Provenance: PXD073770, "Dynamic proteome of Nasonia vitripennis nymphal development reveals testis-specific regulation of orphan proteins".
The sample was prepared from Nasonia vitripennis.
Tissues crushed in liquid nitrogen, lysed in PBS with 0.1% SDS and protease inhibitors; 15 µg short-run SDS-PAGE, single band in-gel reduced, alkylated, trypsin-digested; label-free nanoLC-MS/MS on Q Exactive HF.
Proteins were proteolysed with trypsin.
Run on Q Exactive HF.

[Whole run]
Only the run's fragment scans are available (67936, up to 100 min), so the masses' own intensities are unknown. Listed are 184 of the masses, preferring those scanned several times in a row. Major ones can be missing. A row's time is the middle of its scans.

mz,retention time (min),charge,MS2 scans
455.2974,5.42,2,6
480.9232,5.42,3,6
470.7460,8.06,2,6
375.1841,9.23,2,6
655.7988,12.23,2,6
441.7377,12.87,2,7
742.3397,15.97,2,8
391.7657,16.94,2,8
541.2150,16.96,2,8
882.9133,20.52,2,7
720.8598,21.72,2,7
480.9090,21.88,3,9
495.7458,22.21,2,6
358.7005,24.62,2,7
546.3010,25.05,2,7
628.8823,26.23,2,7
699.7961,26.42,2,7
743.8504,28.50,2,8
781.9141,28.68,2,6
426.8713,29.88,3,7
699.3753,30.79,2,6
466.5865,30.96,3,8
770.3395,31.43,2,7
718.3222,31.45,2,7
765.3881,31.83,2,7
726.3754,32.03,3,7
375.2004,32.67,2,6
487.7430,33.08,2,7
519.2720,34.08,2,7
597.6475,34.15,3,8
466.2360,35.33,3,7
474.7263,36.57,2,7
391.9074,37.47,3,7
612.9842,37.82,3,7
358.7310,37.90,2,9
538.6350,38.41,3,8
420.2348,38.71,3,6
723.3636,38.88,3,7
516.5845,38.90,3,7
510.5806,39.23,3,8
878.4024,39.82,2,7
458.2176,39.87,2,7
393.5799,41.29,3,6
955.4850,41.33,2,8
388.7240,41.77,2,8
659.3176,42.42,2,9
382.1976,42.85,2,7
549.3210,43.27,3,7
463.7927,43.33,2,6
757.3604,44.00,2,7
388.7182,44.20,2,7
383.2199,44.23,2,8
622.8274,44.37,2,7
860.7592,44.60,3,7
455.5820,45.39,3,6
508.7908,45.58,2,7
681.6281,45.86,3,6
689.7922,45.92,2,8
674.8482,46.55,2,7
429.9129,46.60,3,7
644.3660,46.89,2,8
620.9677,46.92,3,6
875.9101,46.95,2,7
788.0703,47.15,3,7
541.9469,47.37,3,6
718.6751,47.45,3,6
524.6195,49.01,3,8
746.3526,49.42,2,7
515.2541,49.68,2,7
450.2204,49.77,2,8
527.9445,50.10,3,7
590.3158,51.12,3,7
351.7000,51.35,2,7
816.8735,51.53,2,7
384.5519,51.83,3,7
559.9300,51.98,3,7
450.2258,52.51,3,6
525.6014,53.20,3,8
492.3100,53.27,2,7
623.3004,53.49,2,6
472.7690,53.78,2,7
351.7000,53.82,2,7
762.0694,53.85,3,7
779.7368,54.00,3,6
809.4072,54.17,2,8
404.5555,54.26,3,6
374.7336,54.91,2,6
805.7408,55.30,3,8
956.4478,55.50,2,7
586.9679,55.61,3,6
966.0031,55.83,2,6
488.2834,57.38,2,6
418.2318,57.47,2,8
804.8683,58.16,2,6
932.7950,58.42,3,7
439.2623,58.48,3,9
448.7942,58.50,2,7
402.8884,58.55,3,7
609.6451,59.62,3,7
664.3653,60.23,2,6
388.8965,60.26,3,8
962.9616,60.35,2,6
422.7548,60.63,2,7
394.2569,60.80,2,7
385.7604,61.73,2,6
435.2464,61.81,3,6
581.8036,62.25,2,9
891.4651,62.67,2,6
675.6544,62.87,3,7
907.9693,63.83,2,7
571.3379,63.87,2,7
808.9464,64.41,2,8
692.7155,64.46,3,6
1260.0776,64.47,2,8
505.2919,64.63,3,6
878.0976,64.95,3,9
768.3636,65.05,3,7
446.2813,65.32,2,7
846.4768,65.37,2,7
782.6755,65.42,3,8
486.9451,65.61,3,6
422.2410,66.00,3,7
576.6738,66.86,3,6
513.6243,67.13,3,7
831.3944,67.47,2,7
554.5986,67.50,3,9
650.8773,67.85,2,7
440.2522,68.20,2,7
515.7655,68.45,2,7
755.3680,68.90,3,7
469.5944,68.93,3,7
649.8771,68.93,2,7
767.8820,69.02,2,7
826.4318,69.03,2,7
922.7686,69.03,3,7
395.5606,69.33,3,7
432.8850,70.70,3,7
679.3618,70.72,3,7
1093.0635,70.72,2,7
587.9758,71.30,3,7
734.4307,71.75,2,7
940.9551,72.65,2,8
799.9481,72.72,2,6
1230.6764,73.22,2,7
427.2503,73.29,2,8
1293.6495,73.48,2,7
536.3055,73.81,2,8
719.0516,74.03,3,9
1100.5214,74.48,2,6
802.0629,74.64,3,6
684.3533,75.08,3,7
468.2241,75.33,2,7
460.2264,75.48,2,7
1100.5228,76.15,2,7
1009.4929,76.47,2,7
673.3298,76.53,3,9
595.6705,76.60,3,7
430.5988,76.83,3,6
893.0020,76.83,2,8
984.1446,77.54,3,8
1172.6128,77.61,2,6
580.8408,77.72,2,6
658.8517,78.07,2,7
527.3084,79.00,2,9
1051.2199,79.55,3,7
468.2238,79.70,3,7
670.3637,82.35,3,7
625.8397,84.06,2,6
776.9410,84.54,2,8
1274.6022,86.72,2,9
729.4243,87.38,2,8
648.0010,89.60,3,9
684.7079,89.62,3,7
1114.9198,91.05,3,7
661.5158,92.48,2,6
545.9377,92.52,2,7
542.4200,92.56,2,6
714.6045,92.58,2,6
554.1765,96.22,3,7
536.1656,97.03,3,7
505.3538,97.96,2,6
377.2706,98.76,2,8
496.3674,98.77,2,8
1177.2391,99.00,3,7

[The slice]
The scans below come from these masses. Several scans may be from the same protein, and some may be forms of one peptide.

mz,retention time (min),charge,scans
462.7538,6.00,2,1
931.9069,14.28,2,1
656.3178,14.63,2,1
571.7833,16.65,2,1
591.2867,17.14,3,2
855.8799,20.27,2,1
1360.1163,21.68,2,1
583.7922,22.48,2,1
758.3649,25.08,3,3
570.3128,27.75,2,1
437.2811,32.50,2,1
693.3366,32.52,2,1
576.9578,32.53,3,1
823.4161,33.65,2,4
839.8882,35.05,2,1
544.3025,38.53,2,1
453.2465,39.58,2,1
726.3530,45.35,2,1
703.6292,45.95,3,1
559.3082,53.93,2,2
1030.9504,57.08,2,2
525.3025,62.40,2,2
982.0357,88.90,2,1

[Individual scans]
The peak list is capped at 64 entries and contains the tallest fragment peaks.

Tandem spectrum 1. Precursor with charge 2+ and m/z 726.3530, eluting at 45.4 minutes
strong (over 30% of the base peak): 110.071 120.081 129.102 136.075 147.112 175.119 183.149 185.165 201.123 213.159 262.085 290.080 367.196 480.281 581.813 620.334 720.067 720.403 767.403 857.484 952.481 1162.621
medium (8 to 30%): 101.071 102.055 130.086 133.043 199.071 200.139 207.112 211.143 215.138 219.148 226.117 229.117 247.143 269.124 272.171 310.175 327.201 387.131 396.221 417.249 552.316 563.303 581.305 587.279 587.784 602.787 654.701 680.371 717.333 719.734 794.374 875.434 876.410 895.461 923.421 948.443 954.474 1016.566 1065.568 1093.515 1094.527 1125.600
First choice: C[Carbamidomethyl]EPLGQSVGYSVR (prob. 0.99)
Annotated peaks:
1162.621: y11
952.481: y9
581.813: y11^2+
136.075: Y immonium
175.119: y1
262.085: a2
290.080: b2
767.403: y7
581.305: y5
1065.568: y10
680.371: y6
101.071: Q immonium
133.043: a1
396.221: internal-PLGQ
895.461: y8
387.131: b3
102.055: E immonium

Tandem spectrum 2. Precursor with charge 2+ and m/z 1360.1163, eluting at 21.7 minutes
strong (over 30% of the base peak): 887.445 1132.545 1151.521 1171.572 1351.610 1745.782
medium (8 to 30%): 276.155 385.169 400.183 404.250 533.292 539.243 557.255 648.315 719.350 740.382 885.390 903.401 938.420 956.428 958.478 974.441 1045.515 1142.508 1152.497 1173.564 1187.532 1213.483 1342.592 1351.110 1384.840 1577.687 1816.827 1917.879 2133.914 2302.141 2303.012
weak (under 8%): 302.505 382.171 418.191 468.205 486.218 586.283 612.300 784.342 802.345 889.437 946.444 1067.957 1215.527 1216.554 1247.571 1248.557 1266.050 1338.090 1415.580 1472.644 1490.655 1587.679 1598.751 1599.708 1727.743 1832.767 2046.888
First choice: TSTGAPASETAPASENDSSAPAADEKKE (prob. 0.99)
Annotated peaks:
1745.782: y17
887.445: y8
1151.521: y23^2+
1132.545: y11
1351.610: precursor-NH3^2+
1816.827: y18
1917.879: y19
974.441: b11
956.428: b11-H2O
533.292: y4
958.478: y9
1351.110: precursor-H2O^2+
557.255: internal-PASETA
1577.687: y15
1142.508: y23-H2O^2+
1045.515: y10
404.250: y3
385.169: internal-PASE
719.350: y6
400.183: b5-H2O
648.315: y5
903.401: b10
2133.914: y21
885.390: b10-H2O
276.155: y2
1215.527: y25^2+
418.191: b5
1727.743: y17-H2O
784.342: b9-H2O
612.300: internal-PAADEK
1490.655: y14
1266.050: y26^2+
586.283: b7
1247.571: y12
2046.888: y20
1472.644: b16
1587.679: b17
802.345: b9
486.218: internal-PASET
946.444: a11
1832.767: b20

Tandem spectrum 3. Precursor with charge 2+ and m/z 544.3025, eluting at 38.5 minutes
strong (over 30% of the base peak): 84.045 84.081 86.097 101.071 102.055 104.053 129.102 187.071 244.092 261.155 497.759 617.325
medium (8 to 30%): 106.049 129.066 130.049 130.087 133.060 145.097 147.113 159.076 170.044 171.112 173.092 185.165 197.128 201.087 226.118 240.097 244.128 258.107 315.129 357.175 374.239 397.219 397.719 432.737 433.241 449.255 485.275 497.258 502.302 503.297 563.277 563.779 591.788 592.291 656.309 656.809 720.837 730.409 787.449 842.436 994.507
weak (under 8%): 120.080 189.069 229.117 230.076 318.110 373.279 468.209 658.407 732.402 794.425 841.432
First choice: TAQEADVILK (prob. 0.99)
Annotated peaks:
86.097: L/I immonium
84.045: E-H2O immonium
102.055: E immonium
101.071: Q immonium
129.102: y1-H2O
84.081: K-NH3 immonium
147.113: y1
173.092: b2
145.097: a2
485.275: y9-NH3^2+
130.087: y1-NH3
449.255: y8-H2O^2+
787.449: y7
658.407: y6
373.279: y3

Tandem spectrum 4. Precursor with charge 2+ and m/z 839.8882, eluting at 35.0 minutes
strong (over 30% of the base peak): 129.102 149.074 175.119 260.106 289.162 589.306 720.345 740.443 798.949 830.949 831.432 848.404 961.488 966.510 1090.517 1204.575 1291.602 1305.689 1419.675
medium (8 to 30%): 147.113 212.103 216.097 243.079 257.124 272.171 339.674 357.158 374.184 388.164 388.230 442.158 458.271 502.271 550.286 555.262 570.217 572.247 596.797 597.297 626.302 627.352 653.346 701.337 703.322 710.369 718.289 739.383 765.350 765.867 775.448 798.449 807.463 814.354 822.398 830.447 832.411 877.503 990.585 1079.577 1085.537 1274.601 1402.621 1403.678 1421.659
First choice: MQQSNELQMSNVNR (prob. 0.99)
Annotated peaks:
848.404: y7
720.345: y6
1291.602: y11
260.106: b2
961.488: y8
1419.675: y12
589.306: y5
1204.575: y10
175.119: y1
289.162: y2
1090.517: y9
502.271: y4
1402.621: y12-NH3
388.164: b3
243.079: b2-NH3
765.350: y13-H2O^2+
701.337: y12-H2O^2+
388.230: y3
703.322: y6-NH3
216.097: internal-QS
718.289: b6
257.124: internal-QQ

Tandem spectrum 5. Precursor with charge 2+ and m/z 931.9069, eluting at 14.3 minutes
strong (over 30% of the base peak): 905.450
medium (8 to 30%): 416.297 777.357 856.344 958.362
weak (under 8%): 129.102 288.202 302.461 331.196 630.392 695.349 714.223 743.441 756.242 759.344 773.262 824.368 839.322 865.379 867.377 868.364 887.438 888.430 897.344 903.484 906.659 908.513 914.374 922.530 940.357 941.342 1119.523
First choice: no reliable match

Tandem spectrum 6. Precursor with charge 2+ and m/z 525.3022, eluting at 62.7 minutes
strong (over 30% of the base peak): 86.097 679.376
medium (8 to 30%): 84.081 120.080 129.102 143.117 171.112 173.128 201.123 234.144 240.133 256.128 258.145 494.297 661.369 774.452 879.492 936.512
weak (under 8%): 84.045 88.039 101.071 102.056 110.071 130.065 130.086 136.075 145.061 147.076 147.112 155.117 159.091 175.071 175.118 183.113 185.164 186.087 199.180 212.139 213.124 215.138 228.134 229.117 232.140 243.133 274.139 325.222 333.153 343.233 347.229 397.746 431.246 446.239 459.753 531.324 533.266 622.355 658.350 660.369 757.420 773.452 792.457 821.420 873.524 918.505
First choice: LGSIGQFLSK (prob. 0.99)
Annotated peaks:
86.097: L/I immonium
679.376: y6
171.112: b2
173.128: internal-SI-CO
201.123: internal-SI
936.512: y9
661.369: y6-H2O
258.145: b3
129.102: y1-H2O
774.452: y7-H2O
240.133: b3-H2O
234.144: y2
143.117: a2
84.081: K-NH3 immonium
879.492: y8
494.297: y4
120.080: F immonium
792.457: y7
147.112: y1
333.153: internal-GQF
347.229: y3
130.086: y1-NH3
186.087: internal-GQ
622.355: y5
459.753: y9-H2O^2+
183.113: internal-SI-H2O
446.239: internal-IGQF
101.071: Q immonium
918.505: y9-H2O
84.045: Q-NH3 immonium
431.246: y8-H2O^2+
145.061: internal-GS
Probably mixed in: SSVIESLVGR/2 at m/z 523.79, with b2 175.071, y1 175.118, y2 232.140, b3 274.139, y5 531.324, y6 660.369, y7 773.452

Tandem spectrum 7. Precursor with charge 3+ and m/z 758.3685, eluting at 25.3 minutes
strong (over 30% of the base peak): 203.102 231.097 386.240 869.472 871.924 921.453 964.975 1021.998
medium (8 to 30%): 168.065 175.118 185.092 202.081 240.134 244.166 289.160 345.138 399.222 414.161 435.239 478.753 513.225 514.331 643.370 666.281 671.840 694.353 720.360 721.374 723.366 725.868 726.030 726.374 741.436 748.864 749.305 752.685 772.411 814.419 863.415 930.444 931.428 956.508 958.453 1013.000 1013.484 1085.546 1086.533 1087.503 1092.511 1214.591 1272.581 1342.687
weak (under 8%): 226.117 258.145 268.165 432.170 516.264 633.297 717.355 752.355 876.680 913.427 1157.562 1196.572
First choice: TENSVDDAVKEESPEEKPAAK (prob. 0.90)
Annotated peaks:
1021.998: y19^2+
203.102: a2
231.097: b2
871.924: y16^2+
386.240: y4
869.472: y8
964.975: y18^2+
921.453: y17^2+
1013.484: y19-NH3^2+
435.239: y8^2+
956.508: y9
1214.591: y11
814.419: y15^2+
752.685: precursor-NH3^3+
1342.687: y12
1085.546: y10
671.840: y12^2+
240.134: internal-PAA
345.138: b3
1013.000: y19-H2O^2+
414.161: b4-H2O
478.753: y9^2+
1086.533: y20^2+
185.092: internal-SP
202.081: internal-NS
643.370: y6
721.374: y13^2+
863.415: y16-NH3^2+
514.331: y5
513.225: b5-H2O
772.411: y7
1196.572: y11-H2O
752.355: precursor-H2O^3+
258.145: internal-KE
432.170: b4

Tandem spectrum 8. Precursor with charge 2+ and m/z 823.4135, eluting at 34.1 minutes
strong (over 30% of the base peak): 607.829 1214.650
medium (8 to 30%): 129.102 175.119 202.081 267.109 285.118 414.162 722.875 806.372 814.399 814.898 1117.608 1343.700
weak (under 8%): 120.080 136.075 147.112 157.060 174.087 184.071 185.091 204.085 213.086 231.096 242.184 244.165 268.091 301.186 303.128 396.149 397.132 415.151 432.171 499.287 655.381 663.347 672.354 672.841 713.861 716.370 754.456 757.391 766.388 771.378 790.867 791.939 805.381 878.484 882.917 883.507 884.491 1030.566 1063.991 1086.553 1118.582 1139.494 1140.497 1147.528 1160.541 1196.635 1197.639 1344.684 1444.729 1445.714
First choice: NSTEPSFEVRPTGPK (prob. 0.99)
Annotated peaks:
1214.650: y11
607.829: y11^2+
285.118: b3-H2O
202.081: b2
129.102: y1-H2O
414.162: b4-H2O
814.898: precursor-NH3^2+
722.875: y13^2+
1343.700: y12
814.399: precursor-H2O^2+
1117.608: y10
663.347: y12-H2O^2+
1030.566: y9
754.456: y7
174.087: a2
672.354: y12^2+
432.171: b4
883.507: y8
1197.639: y11-NH3
766.388: y14^2+
655.381: y6
499.287: y5
1444.729: y13
303.128: b3
147.112: y1
231.096: internal-TE
213.086: internal-TE-H2O
1147.528: b10
713.861: y13-H2O^2+
244.165: y2
1196.635: y11-H2O
184.071: b2-H2O
716.370: internal-PSFEVR
301.186: y3
120.080: F immonium
415.151: b4-NH3
757.391: y14-H2O^2+
185.091: internal-PS

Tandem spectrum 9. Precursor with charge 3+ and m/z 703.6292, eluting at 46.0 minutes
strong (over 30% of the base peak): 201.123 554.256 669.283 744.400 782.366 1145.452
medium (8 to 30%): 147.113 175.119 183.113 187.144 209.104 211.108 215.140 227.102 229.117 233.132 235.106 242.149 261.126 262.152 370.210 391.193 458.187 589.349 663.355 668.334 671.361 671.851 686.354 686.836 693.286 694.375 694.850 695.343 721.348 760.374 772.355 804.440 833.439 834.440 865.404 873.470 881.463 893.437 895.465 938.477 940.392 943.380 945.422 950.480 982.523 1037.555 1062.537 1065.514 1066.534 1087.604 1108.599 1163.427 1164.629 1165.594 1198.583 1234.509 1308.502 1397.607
First choice: EVEESHYSSDYLDYESR via the M+1 peak (prob. 0.99)
Annotated peaks:
669.283: y5
554.256: y4
201.123: a2
782.366: y6
1145.452: b10-H2O
175.119: y1
262.152: y2
1308.502: b11-H2O
945.422: y7
229.117: b2
391.193: y3
1163.427: b10
1234.509: y10
211.108: b2-H2O
943.380: b8-H2O
693.286: b6-H2O
1397.607: y11
940.392: y15^2+

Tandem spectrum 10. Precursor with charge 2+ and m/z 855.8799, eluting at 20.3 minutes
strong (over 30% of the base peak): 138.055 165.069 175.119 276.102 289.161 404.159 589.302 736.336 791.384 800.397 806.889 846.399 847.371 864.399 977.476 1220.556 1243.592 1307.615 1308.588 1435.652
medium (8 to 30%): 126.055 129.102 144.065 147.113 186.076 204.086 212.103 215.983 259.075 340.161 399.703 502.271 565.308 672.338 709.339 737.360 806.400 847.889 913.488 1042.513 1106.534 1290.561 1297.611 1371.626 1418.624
Relative to scan 4, the neutral mass is about 31.98 Da heavier. Shared peaks include that scan's y1, y2, y4 and y5.
First choice: M[Oxidation]QQSNELQM[Oxidation]SNVNR (prob. 0.99)
Annotated peaks:
864.399: y7
1307.615: y11
276.102: b2
175.119: y1
1435.652: y12
977.476: y8
1220.556: y10
736.336: y6
404.159: b3
847.371: b7
589.302: y5
1243.592: y11-CH4SO
846.399: y7-H2O
800.397: y7-CH4SO
289.161: y2
259.075: b2-NH3
672.338: y6-CH4SO
1106.534: y9
1418.624: y12-NH3
913.488: y8-CH4SO
1290.561: y11-NH3
212.103: b2-CH4SO
502.271: y4
709.339: y12-H2O^2+
340.161: b3-CH4SO

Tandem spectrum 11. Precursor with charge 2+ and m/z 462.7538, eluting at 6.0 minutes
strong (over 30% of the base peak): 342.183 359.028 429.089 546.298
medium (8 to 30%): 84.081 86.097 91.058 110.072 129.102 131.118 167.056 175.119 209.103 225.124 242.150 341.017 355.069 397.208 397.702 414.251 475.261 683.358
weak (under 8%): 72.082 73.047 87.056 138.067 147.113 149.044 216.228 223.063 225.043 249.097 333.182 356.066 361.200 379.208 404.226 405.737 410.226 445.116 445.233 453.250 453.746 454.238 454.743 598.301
First choice: LQHAAAASR (prob. 0.99)
Annotated peaks:
342.183: y7^2+
546.298: y6
683.358: y7
86.097: L/I immonium
475.261: y5
110.072: H immonium
175.119: y1
209.103: internal-HA
397.208: y8-H2O^2+
397.702: y8-NH3^2+
225.124: b2-NH3
242.150: b2
379.208: b3
453.746: precursor-H2O^2+
404.226: y4
361.200: b3-H2O
454.238: precursor-NH3^2+

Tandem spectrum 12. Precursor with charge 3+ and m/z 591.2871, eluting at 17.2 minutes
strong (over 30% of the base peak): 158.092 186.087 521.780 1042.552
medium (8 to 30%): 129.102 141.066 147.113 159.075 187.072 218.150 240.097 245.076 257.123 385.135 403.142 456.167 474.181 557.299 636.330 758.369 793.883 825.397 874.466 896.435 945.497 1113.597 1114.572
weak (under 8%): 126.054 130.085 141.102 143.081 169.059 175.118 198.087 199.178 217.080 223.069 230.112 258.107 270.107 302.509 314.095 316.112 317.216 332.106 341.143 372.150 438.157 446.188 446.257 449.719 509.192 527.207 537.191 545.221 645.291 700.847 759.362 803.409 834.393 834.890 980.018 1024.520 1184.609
First choice: NAADESAAPAANKDEVAK (prob. 0.99)
Annotated peaks:
1042.552: y10
158.092: a2
521.780: y10^2+
186.087: b2
793.883: y16^2+
636.330: y13^2+
141.066: internal-SA-H2O
557.299: y11^2+
129.102: y1-H2O
147.113: y1
1113.597: y11
245.076: internal-DE
257.123: b3
874.466: y8
758.369: y15^2+
159.075: internal-SA
945.497: y9
240.097: b3-NH3
218.150: y2
187.072: internal-AD
403.142: internal-ADES
169.059: b2-NH3
700.847: y14^2+
332.106: internal-DES
130.085: y1-NH3
446.257: y4
314.095: internal-DES-H2O
258.107: internal-AAD
1184.609: y12
217.080: internal-ES
317.216: y3
316.112: internal-ADE
372.150: b4
230.112: internal-SAA
143.081: internal-AA

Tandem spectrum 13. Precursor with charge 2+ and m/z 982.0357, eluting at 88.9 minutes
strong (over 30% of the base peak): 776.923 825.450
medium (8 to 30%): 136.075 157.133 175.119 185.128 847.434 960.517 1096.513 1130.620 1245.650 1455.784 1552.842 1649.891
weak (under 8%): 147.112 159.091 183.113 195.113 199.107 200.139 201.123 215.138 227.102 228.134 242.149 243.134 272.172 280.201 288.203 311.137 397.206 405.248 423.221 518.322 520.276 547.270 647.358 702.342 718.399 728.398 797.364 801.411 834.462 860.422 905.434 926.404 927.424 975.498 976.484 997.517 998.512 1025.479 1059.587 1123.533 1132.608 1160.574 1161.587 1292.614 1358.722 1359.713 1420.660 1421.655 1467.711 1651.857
First choice: AIEPPPIDAVIEAEVMLR (prob. 0.99)
Annotated peaks:
825.450: y15^2+
776.923: y14^2+
1455.784: y13
1552.842: y14
157.133: a2
960.517: y8
1130.620: y10
185.128: b2
1649.891: y15
847.434: y7
175.119: y1
1059.587: y9
520.276: internal-PPPID
728.398: y13^2+
718.399: y6
423.221: internal-PPID
195.113: internal-PP
227.102: internal-EP
647.358: y5
199.107: internal-EP-CO
288.203: y2
1358.722: y12
397.206: internal-PIDA
405.248: internal-PPPI
215.138: internal-IE-CO
243.134: internal-IE

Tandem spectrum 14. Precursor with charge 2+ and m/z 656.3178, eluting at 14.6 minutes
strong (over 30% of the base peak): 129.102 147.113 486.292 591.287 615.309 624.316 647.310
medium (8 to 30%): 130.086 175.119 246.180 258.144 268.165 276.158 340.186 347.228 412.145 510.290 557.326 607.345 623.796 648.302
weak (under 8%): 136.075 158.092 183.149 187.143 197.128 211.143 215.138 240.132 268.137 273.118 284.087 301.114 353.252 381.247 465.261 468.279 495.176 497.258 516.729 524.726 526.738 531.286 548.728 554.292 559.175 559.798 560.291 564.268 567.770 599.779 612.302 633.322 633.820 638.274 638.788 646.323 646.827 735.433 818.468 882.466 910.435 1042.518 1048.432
First choice: EGDQM[Oxidation]KPYTVK (prob. 0.99)
Annotated peaks:
624.316: precursor-CH4SO^2+
147.113: y1
129.102: y1-H2O
647.310: precursor-H2O^2+
607.345: y5
130.086: y1-NH3
246.180: y2
510.290: y4
412.145: b4-H2O
347.228: y3
136.075: Y immonium
735.433: y6
497.258: y8-NH3^2+
284.087: b3-H2O
882.466: y7
301.114: internal-GDQ
1048.432: b9-H2O
559.175: b5-H2O
524.726: b9-H2O^2+

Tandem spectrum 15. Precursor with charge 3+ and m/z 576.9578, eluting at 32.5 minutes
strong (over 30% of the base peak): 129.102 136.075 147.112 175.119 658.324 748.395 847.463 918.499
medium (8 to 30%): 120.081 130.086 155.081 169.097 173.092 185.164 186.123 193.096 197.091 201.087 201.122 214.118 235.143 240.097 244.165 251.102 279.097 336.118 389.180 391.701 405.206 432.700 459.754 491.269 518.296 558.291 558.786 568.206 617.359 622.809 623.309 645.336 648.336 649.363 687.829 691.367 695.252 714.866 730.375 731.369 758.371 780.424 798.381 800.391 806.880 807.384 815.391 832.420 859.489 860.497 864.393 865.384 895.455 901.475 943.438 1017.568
First choice: VNGYDYVAVGNSTNKK (prob. 0.99)
Annotated peaks:
918.499: y9
748.395: y7
129.102: y1-H2O
136.075: Y immonium
847.463: y8
147.112: y1
1017.568: y10
815.391: y15^2+
864.393: b8-H2O
758.371: y14^2+
214.118: b2
336.118: internal-GYD
130.086: y1-NH3
648.336: y12^2+
279.097: internal-YD
197.091: b2-NH3
807.384: y15-NH3^2+ iso1
691.367: y6
731.369: y7-NH3
901.475: y9-NH3
251.102: internal-YD-CO
186.123: a2
459.754: y9^2+
806.880: y15-NH3^2+
Probably mixed in: DGSDYVINGSK/2 at m/z 577.77, with y4 405.206, y5 518.296, y6 617.359, y7 780.424, y8 895.455

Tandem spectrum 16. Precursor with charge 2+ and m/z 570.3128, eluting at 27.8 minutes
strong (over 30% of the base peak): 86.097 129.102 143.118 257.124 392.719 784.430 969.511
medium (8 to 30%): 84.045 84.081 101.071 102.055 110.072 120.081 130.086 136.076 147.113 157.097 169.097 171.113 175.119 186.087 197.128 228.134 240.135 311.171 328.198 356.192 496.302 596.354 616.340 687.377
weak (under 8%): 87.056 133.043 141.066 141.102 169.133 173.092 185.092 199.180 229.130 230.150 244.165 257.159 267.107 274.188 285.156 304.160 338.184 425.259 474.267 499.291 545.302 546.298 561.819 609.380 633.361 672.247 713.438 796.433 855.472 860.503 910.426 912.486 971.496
First choice: AVGGAPAAAAVER (prob. 0.99)
Annotated peaks:
784.430: y8
143.118: a2
129.102: internal-VG-CO
969.511: y11
392.719: y8^2+
175.119: y1
171.113: b2
328.198: a5
616.340: y6
356.192: b5
102.055: E immonium
84.045: E-H2O immonium
311.171: internal-APAA
240.135: internal-APA
687.377: y7
186.087: internal-GGA
169.097: internal-AP
157.097: internal-VG
228.134: b3
545.302: y5
285.156: b4
141.102: internal-AP-CO
912.486: y10
257.159: a4
855.472: y9
304.160: y2
338.184: b5-H2O
474.267: y4

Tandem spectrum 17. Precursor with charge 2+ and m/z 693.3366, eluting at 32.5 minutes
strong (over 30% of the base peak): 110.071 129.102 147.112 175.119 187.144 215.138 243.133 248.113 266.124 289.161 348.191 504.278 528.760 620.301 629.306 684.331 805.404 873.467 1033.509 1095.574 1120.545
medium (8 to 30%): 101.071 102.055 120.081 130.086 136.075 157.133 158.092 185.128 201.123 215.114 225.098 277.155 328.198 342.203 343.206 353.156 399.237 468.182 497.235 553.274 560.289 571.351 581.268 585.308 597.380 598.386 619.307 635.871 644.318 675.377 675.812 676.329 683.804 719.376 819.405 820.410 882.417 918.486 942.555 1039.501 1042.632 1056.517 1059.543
First choice: GAHSDISVDSIER (prob. 0.99)
Annotated peaks:
175.119: y1
110.071: H immonium
1120.545: y10
629.306: y11^2+
215.138: internal-IE-CO
805.404: y7
266.124: b3
243.133: internal-IE
684.331: precursor-H2O^2+
1033.509: y9
620.301: y11-H2O^2+
504.278: y4
248.113: b3-H2O
918.486: y8
468.182: b5
353.156: b4
101.071: a2
581.268: b6
158.092: y1-NH3
619.307: y5
225.098: internal-HS
553.274: a6
102.055: E immonium
399.237: y3-H2O
201.123: internal-IS

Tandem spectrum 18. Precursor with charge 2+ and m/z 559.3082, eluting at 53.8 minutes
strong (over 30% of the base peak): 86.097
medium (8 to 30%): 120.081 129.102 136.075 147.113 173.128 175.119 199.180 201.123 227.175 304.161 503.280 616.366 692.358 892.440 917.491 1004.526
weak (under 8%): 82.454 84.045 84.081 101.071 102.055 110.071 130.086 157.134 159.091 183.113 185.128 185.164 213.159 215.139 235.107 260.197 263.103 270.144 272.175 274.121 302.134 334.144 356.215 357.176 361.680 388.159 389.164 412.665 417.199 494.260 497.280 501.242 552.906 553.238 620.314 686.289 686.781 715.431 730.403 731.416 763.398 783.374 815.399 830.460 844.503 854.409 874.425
First choice: ISSDVINELK (prob. 0.99)
Annotated peaks:
86.097: L/I immonium
1004.526: y9
917.491: y8
173.128: a2
201.123: b2
129.102: y1-H2O
147.113: y1
616.366: y5
503.280: y4
715.431: y6
84.045: E-H2O immonium
84.081: K-NH3 immonium
830.460: y7
130.086: y1-NH3
260.197: y2
183.113: b2-H2O
357.176: internal-INE
389.164: internal-SSDV
185.164: internal-VI-CO
302.134: internal-SDV
102.055: E immonium
213.159: internal-VI
270.144: b3-H2O

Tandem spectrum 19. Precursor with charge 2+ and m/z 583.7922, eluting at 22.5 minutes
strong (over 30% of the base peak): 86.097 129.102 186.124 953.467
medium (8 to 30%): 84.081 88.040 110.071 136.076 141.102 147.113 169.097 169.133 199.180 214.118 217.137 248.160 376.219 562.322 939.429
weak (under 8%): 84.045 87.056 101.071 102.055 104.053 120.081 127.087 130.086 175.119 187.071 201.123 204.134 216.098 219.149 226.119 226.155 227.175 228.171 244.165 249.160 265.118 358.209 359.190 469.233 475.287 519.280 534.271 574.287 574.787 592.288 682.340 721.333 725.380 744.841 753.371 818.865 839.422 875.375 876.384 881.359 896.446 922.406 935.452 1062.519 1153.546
First choice: NVGGNYSVQTK (prob. 0.99)
Annotated peaks:
186.124: a2
953.467: y9
129.102: y1-H2O
214.118: b2
136.076: Y immonium
84.081: K-NH3 immonium
147.113: y1
562.322: y5
376.219: y3
248.160: y2
896.446: y8
725.380: y6
359.190: y3-NH3
358.209: y3-H2O
475.287: y4
130.086: y1-NH3
87.056: a1
84.045: Q-NH3 immonium
935.452: y9-H2O
574.787: precursor-H2O^2+
101.071: Q immonium
839.422: y7

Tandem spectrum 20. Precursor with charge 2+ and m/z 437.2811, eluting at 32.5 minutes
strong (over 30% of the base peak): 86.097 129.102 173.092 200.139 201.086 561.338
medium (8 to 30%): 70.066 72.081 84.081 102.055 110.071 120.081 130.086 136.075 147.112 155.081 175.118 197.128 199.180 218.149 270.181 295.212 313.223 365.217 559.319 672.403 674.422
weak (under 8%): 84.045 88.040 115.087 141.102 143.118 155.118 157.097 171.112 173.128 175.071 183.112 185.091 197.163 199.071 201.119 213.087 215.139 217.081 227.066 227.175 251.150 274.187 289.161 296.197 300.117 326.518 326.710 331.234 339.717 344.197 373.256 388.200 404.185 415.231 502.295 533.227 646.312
First choice: AKLPVFAK (prob. 0.99)
Annotated peaks:
129.102: y1-H2O
86.097: L/I immonium
561.338: y5
200.139: b2
70.066: P immonium
84.081: K-NH3 immonium
72.081: V immonium
674.422: y6
147.112: y1
365.217: y3
313.223: b3
197.128: b4-NH3^2+
295.212: b3-H2O
120.081: F immonium
130.086: y1-NH3
218.149: y2
344.197: internal-PVF
415.231: internal-PVFA
183.112: b2-NH3
296.197: b3-NH3
Probably mixed in: AELGEVVR/2 at m/z 436.74, with y1 175.118, b2 201.086, y2 274.187, y3 373.256, y4 502.295, y5 559.319, y6 672.403

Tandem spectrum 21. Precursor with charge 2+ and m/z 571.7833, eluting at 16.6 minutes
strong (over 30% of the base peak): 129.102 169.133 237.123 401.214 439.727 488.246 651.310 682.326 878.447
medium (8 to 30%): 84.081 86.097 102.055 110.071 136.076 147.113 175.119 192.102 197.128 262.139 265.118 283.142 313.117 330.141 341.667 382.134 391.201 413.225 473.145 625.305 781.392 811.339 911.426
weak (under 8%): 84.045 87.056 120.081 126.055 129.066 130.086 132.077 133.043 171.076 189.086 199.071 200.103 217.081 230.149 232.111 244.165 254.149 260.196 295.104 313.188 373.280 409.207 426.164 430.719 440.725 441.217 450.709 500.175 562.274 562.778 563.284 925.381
First choice: YTPVGPDHTR (prob. 0.99)
Annotated peaks:
439.727: y8^2+
682.326: y6
169.133: internal-PV-CO
878.447: y8
237.123: a2
136.076: Y immonium
175.119: y1
197.128: internal-PV
341.667: y6^2+
781.392: y7
265.118: b2
413.225: y3
625.305: y5
391.201: y7^2+
110.071: H immonium
254.149: internal-PVG
563.284: precursor-H2O^2+ iso1
562.778: precursor-H2O^2+
430.719: y8-H2O^2+
Probably mixed in: ESNC[Carbamidomethyl]YSPER/2 at m/z 571.23, with b2 217.081, y3 401.214, y4 488.246, y5 651.310, y6 811.339, y7 925.381

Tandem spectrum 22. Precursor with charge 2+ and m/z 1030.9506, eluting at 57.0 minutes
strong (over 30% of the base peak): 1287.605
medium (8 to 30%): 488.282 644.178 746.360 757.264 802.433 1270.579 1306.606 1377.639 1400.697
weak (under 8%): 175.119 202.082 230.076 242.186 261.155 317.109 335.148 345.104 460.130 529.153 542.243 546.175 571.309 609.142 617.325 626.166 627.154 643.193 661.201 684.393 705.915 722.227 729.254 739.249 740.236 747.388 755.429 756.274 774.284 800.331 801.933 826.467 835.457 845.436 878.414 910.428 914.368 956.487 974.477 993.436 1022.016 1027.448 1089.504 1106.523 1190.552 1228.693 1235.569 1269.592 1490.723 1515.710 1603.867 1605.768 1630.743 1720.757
First choice: SNDNDDLPTDEVEENLNK (prob. 0.99)
Annotated peaks:
1287.605: y11
1270.579: y11-NH3
746.360: y6
757.264: b7-NH3
644.178: b6-NH3
488.282: y4
1400.697: y12
974.477: y8
261.155: y2
617.325: y5
661.201: b6
1269.592: y11-H2O
845.436: y7
1089.504: y9
774.284: b7
1515.710: y13
460.130: internal-DNDD
546.175: b5
345.104: internal-DND
1190.552: y10
230.076: internal-ND
202.082: b2
529.153: b5-NH3
317.109: b3
643.193: b6-H2O
756.274: b7-H2O
1630.743: y14
542.243: internal-PTDEV
Probably mixed in: LKVDDLAAELDASQKEC[Carbamidomethyl]R/2 at m/z 1031.02, with y1 175.119, b2 242.186, y2 335.148, b5 571.309, b6 684.393, b7 755.429, b8 826.467, y7 878.414, y8 993.436, y9 1106.523, y10 1235.569, y11 1306.606, y12 1377.639, y13 1490.723

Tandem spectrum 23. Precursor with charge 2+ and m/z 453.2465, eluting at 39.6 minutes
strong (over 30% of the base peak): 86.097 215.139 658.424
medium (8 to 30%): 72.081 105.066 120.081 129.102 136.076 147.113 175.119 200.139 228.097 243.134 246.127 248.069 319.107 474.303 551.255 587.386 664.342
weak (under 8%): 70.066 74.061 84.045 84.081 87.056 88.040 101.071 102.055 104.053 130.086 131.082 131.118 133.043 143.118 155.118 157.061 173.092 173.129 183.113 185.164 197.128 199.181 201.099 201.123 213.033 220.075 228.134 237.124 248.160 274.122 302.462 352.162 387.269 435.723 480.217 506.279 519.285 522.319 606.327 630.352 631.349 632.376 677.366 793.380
First choice: SC[Carbamidomethyl]ALSIVR (prob. 0.99)
Annotated peaks:
86.097: L/I immonium
658.424: y6
474.303: y4
175.119: y1
587.386: y5
248.069: b2
72.081: V immonium
319.107: b3
220.075: a2
387.269: y3
133.043: C(cam) immonium

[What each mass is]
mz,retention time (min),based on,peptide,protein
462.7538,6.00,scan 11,LQHAAAASR,SH3 domain-containing protein (A0A7M7Q6Q6)
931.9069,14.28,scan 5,not assigned,-
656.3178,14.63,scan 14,EGDQM[Oxidation]KPYTVK,RNA helicase (A0A7M7GA21)
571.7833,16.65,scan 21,YTPVGPDHTR,RNA helicase (A0A7M7GA21)
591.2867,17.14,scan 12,NAADESAAPAANKDEVAK,Uncharacterized protein (A0A7M7G319)
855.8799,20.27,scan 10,M[Oxidation]QQSNELQM[Oxidation]SNVNR,RNA helicase (A0A7M7GA21)
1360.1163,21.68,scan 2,TSTGAPASETAPASENDSSAPAADEKKE,Uncharacterized protein (A0A7M7G319)
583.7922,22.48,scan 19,NVGGNYSVQTK,RNA helicase (A0A7M7GA21)
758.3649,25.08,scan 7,TENSVDDAVKEESPEEKPAAK,Uncharacterized protein (A0A7M7G319)
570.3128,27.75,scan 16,AVGGAPAAAAVER,SH3 domain-containing protein (A0A7M7Q6Q6)
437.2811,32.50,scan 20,AKLPVFAK,RNA helicase (A0A7M7GA21)
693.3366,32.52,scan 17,GAHSDISVDSIER,SH3 domain-containing protein (A0A7M7Q6Q6)
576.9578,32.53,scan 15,VNGYDYVAVGNSTNKK,RNA helicase (A0A7M7GA21)
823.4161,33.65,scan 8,NSTEPSFEVRPTGPK,RNA helicase (A0A7M7GA21)
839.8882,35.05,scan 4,MQQSNELQMSNVNR,RNA helicase (A0A7M7GA21)
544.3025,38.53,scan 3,TAQEADVILK,Uncharacterized protein (A0A7M7G319)
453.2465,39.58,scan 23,SC[Carbamidomethyl]ALSIVR,RNA helicase (A0A7M7GA21)
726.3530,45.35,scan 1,C[Carbamidomethyl]EPLGQSVGYSVR,RNA helicase (A0A7M7GA21)
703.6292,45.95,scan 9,EVEESHYSSDYLDYESR via the M+1 peak,SH3 domain-containing protein (A0A7M7Q6Q6)
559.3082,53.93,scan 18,ISSDVINELK,RNA helicase (A0A7M7GA21)
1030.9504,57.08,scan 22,SNDNDDLPTDEVEENLNK,RNA helicase (A0A7M7GA21)
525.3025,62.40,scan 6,LGSIGQFLSK,RNA helicase (A0A7M7GA21)
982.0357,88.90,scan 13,AIEPPPIDAVIEAEVMLR,RNA helicase (A0A7M7GA21)

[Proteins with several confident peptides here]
- Scans 1, 4, 6, 8, 10, 13, 14, 15, 18, 19, 20, 21, 22 and 23: 13 peptides of RNA helicase (A0A7M7GA21). These scans cover residues 15-29, 40-55, 187-196, 228-235, 255-275, 373-394, 463-475, 598-626 and 815-842 of its 1259 residues.
- Scans 2, 3, 7 and 12: 4 peptides of Uncharacterized protein (100116625, A0A7M7G319). These scans cover residues 10-30, 45-54, 190-207 and 220-247 of its 247 residues.
- Scans 9, 11, 16 and 17: 4 peptides of SH3 domain-containing protein (A0A7M7Q6Q6). These scans cover residues 332-340, 530-546, 582-594 and 598-610 of its 885 residues.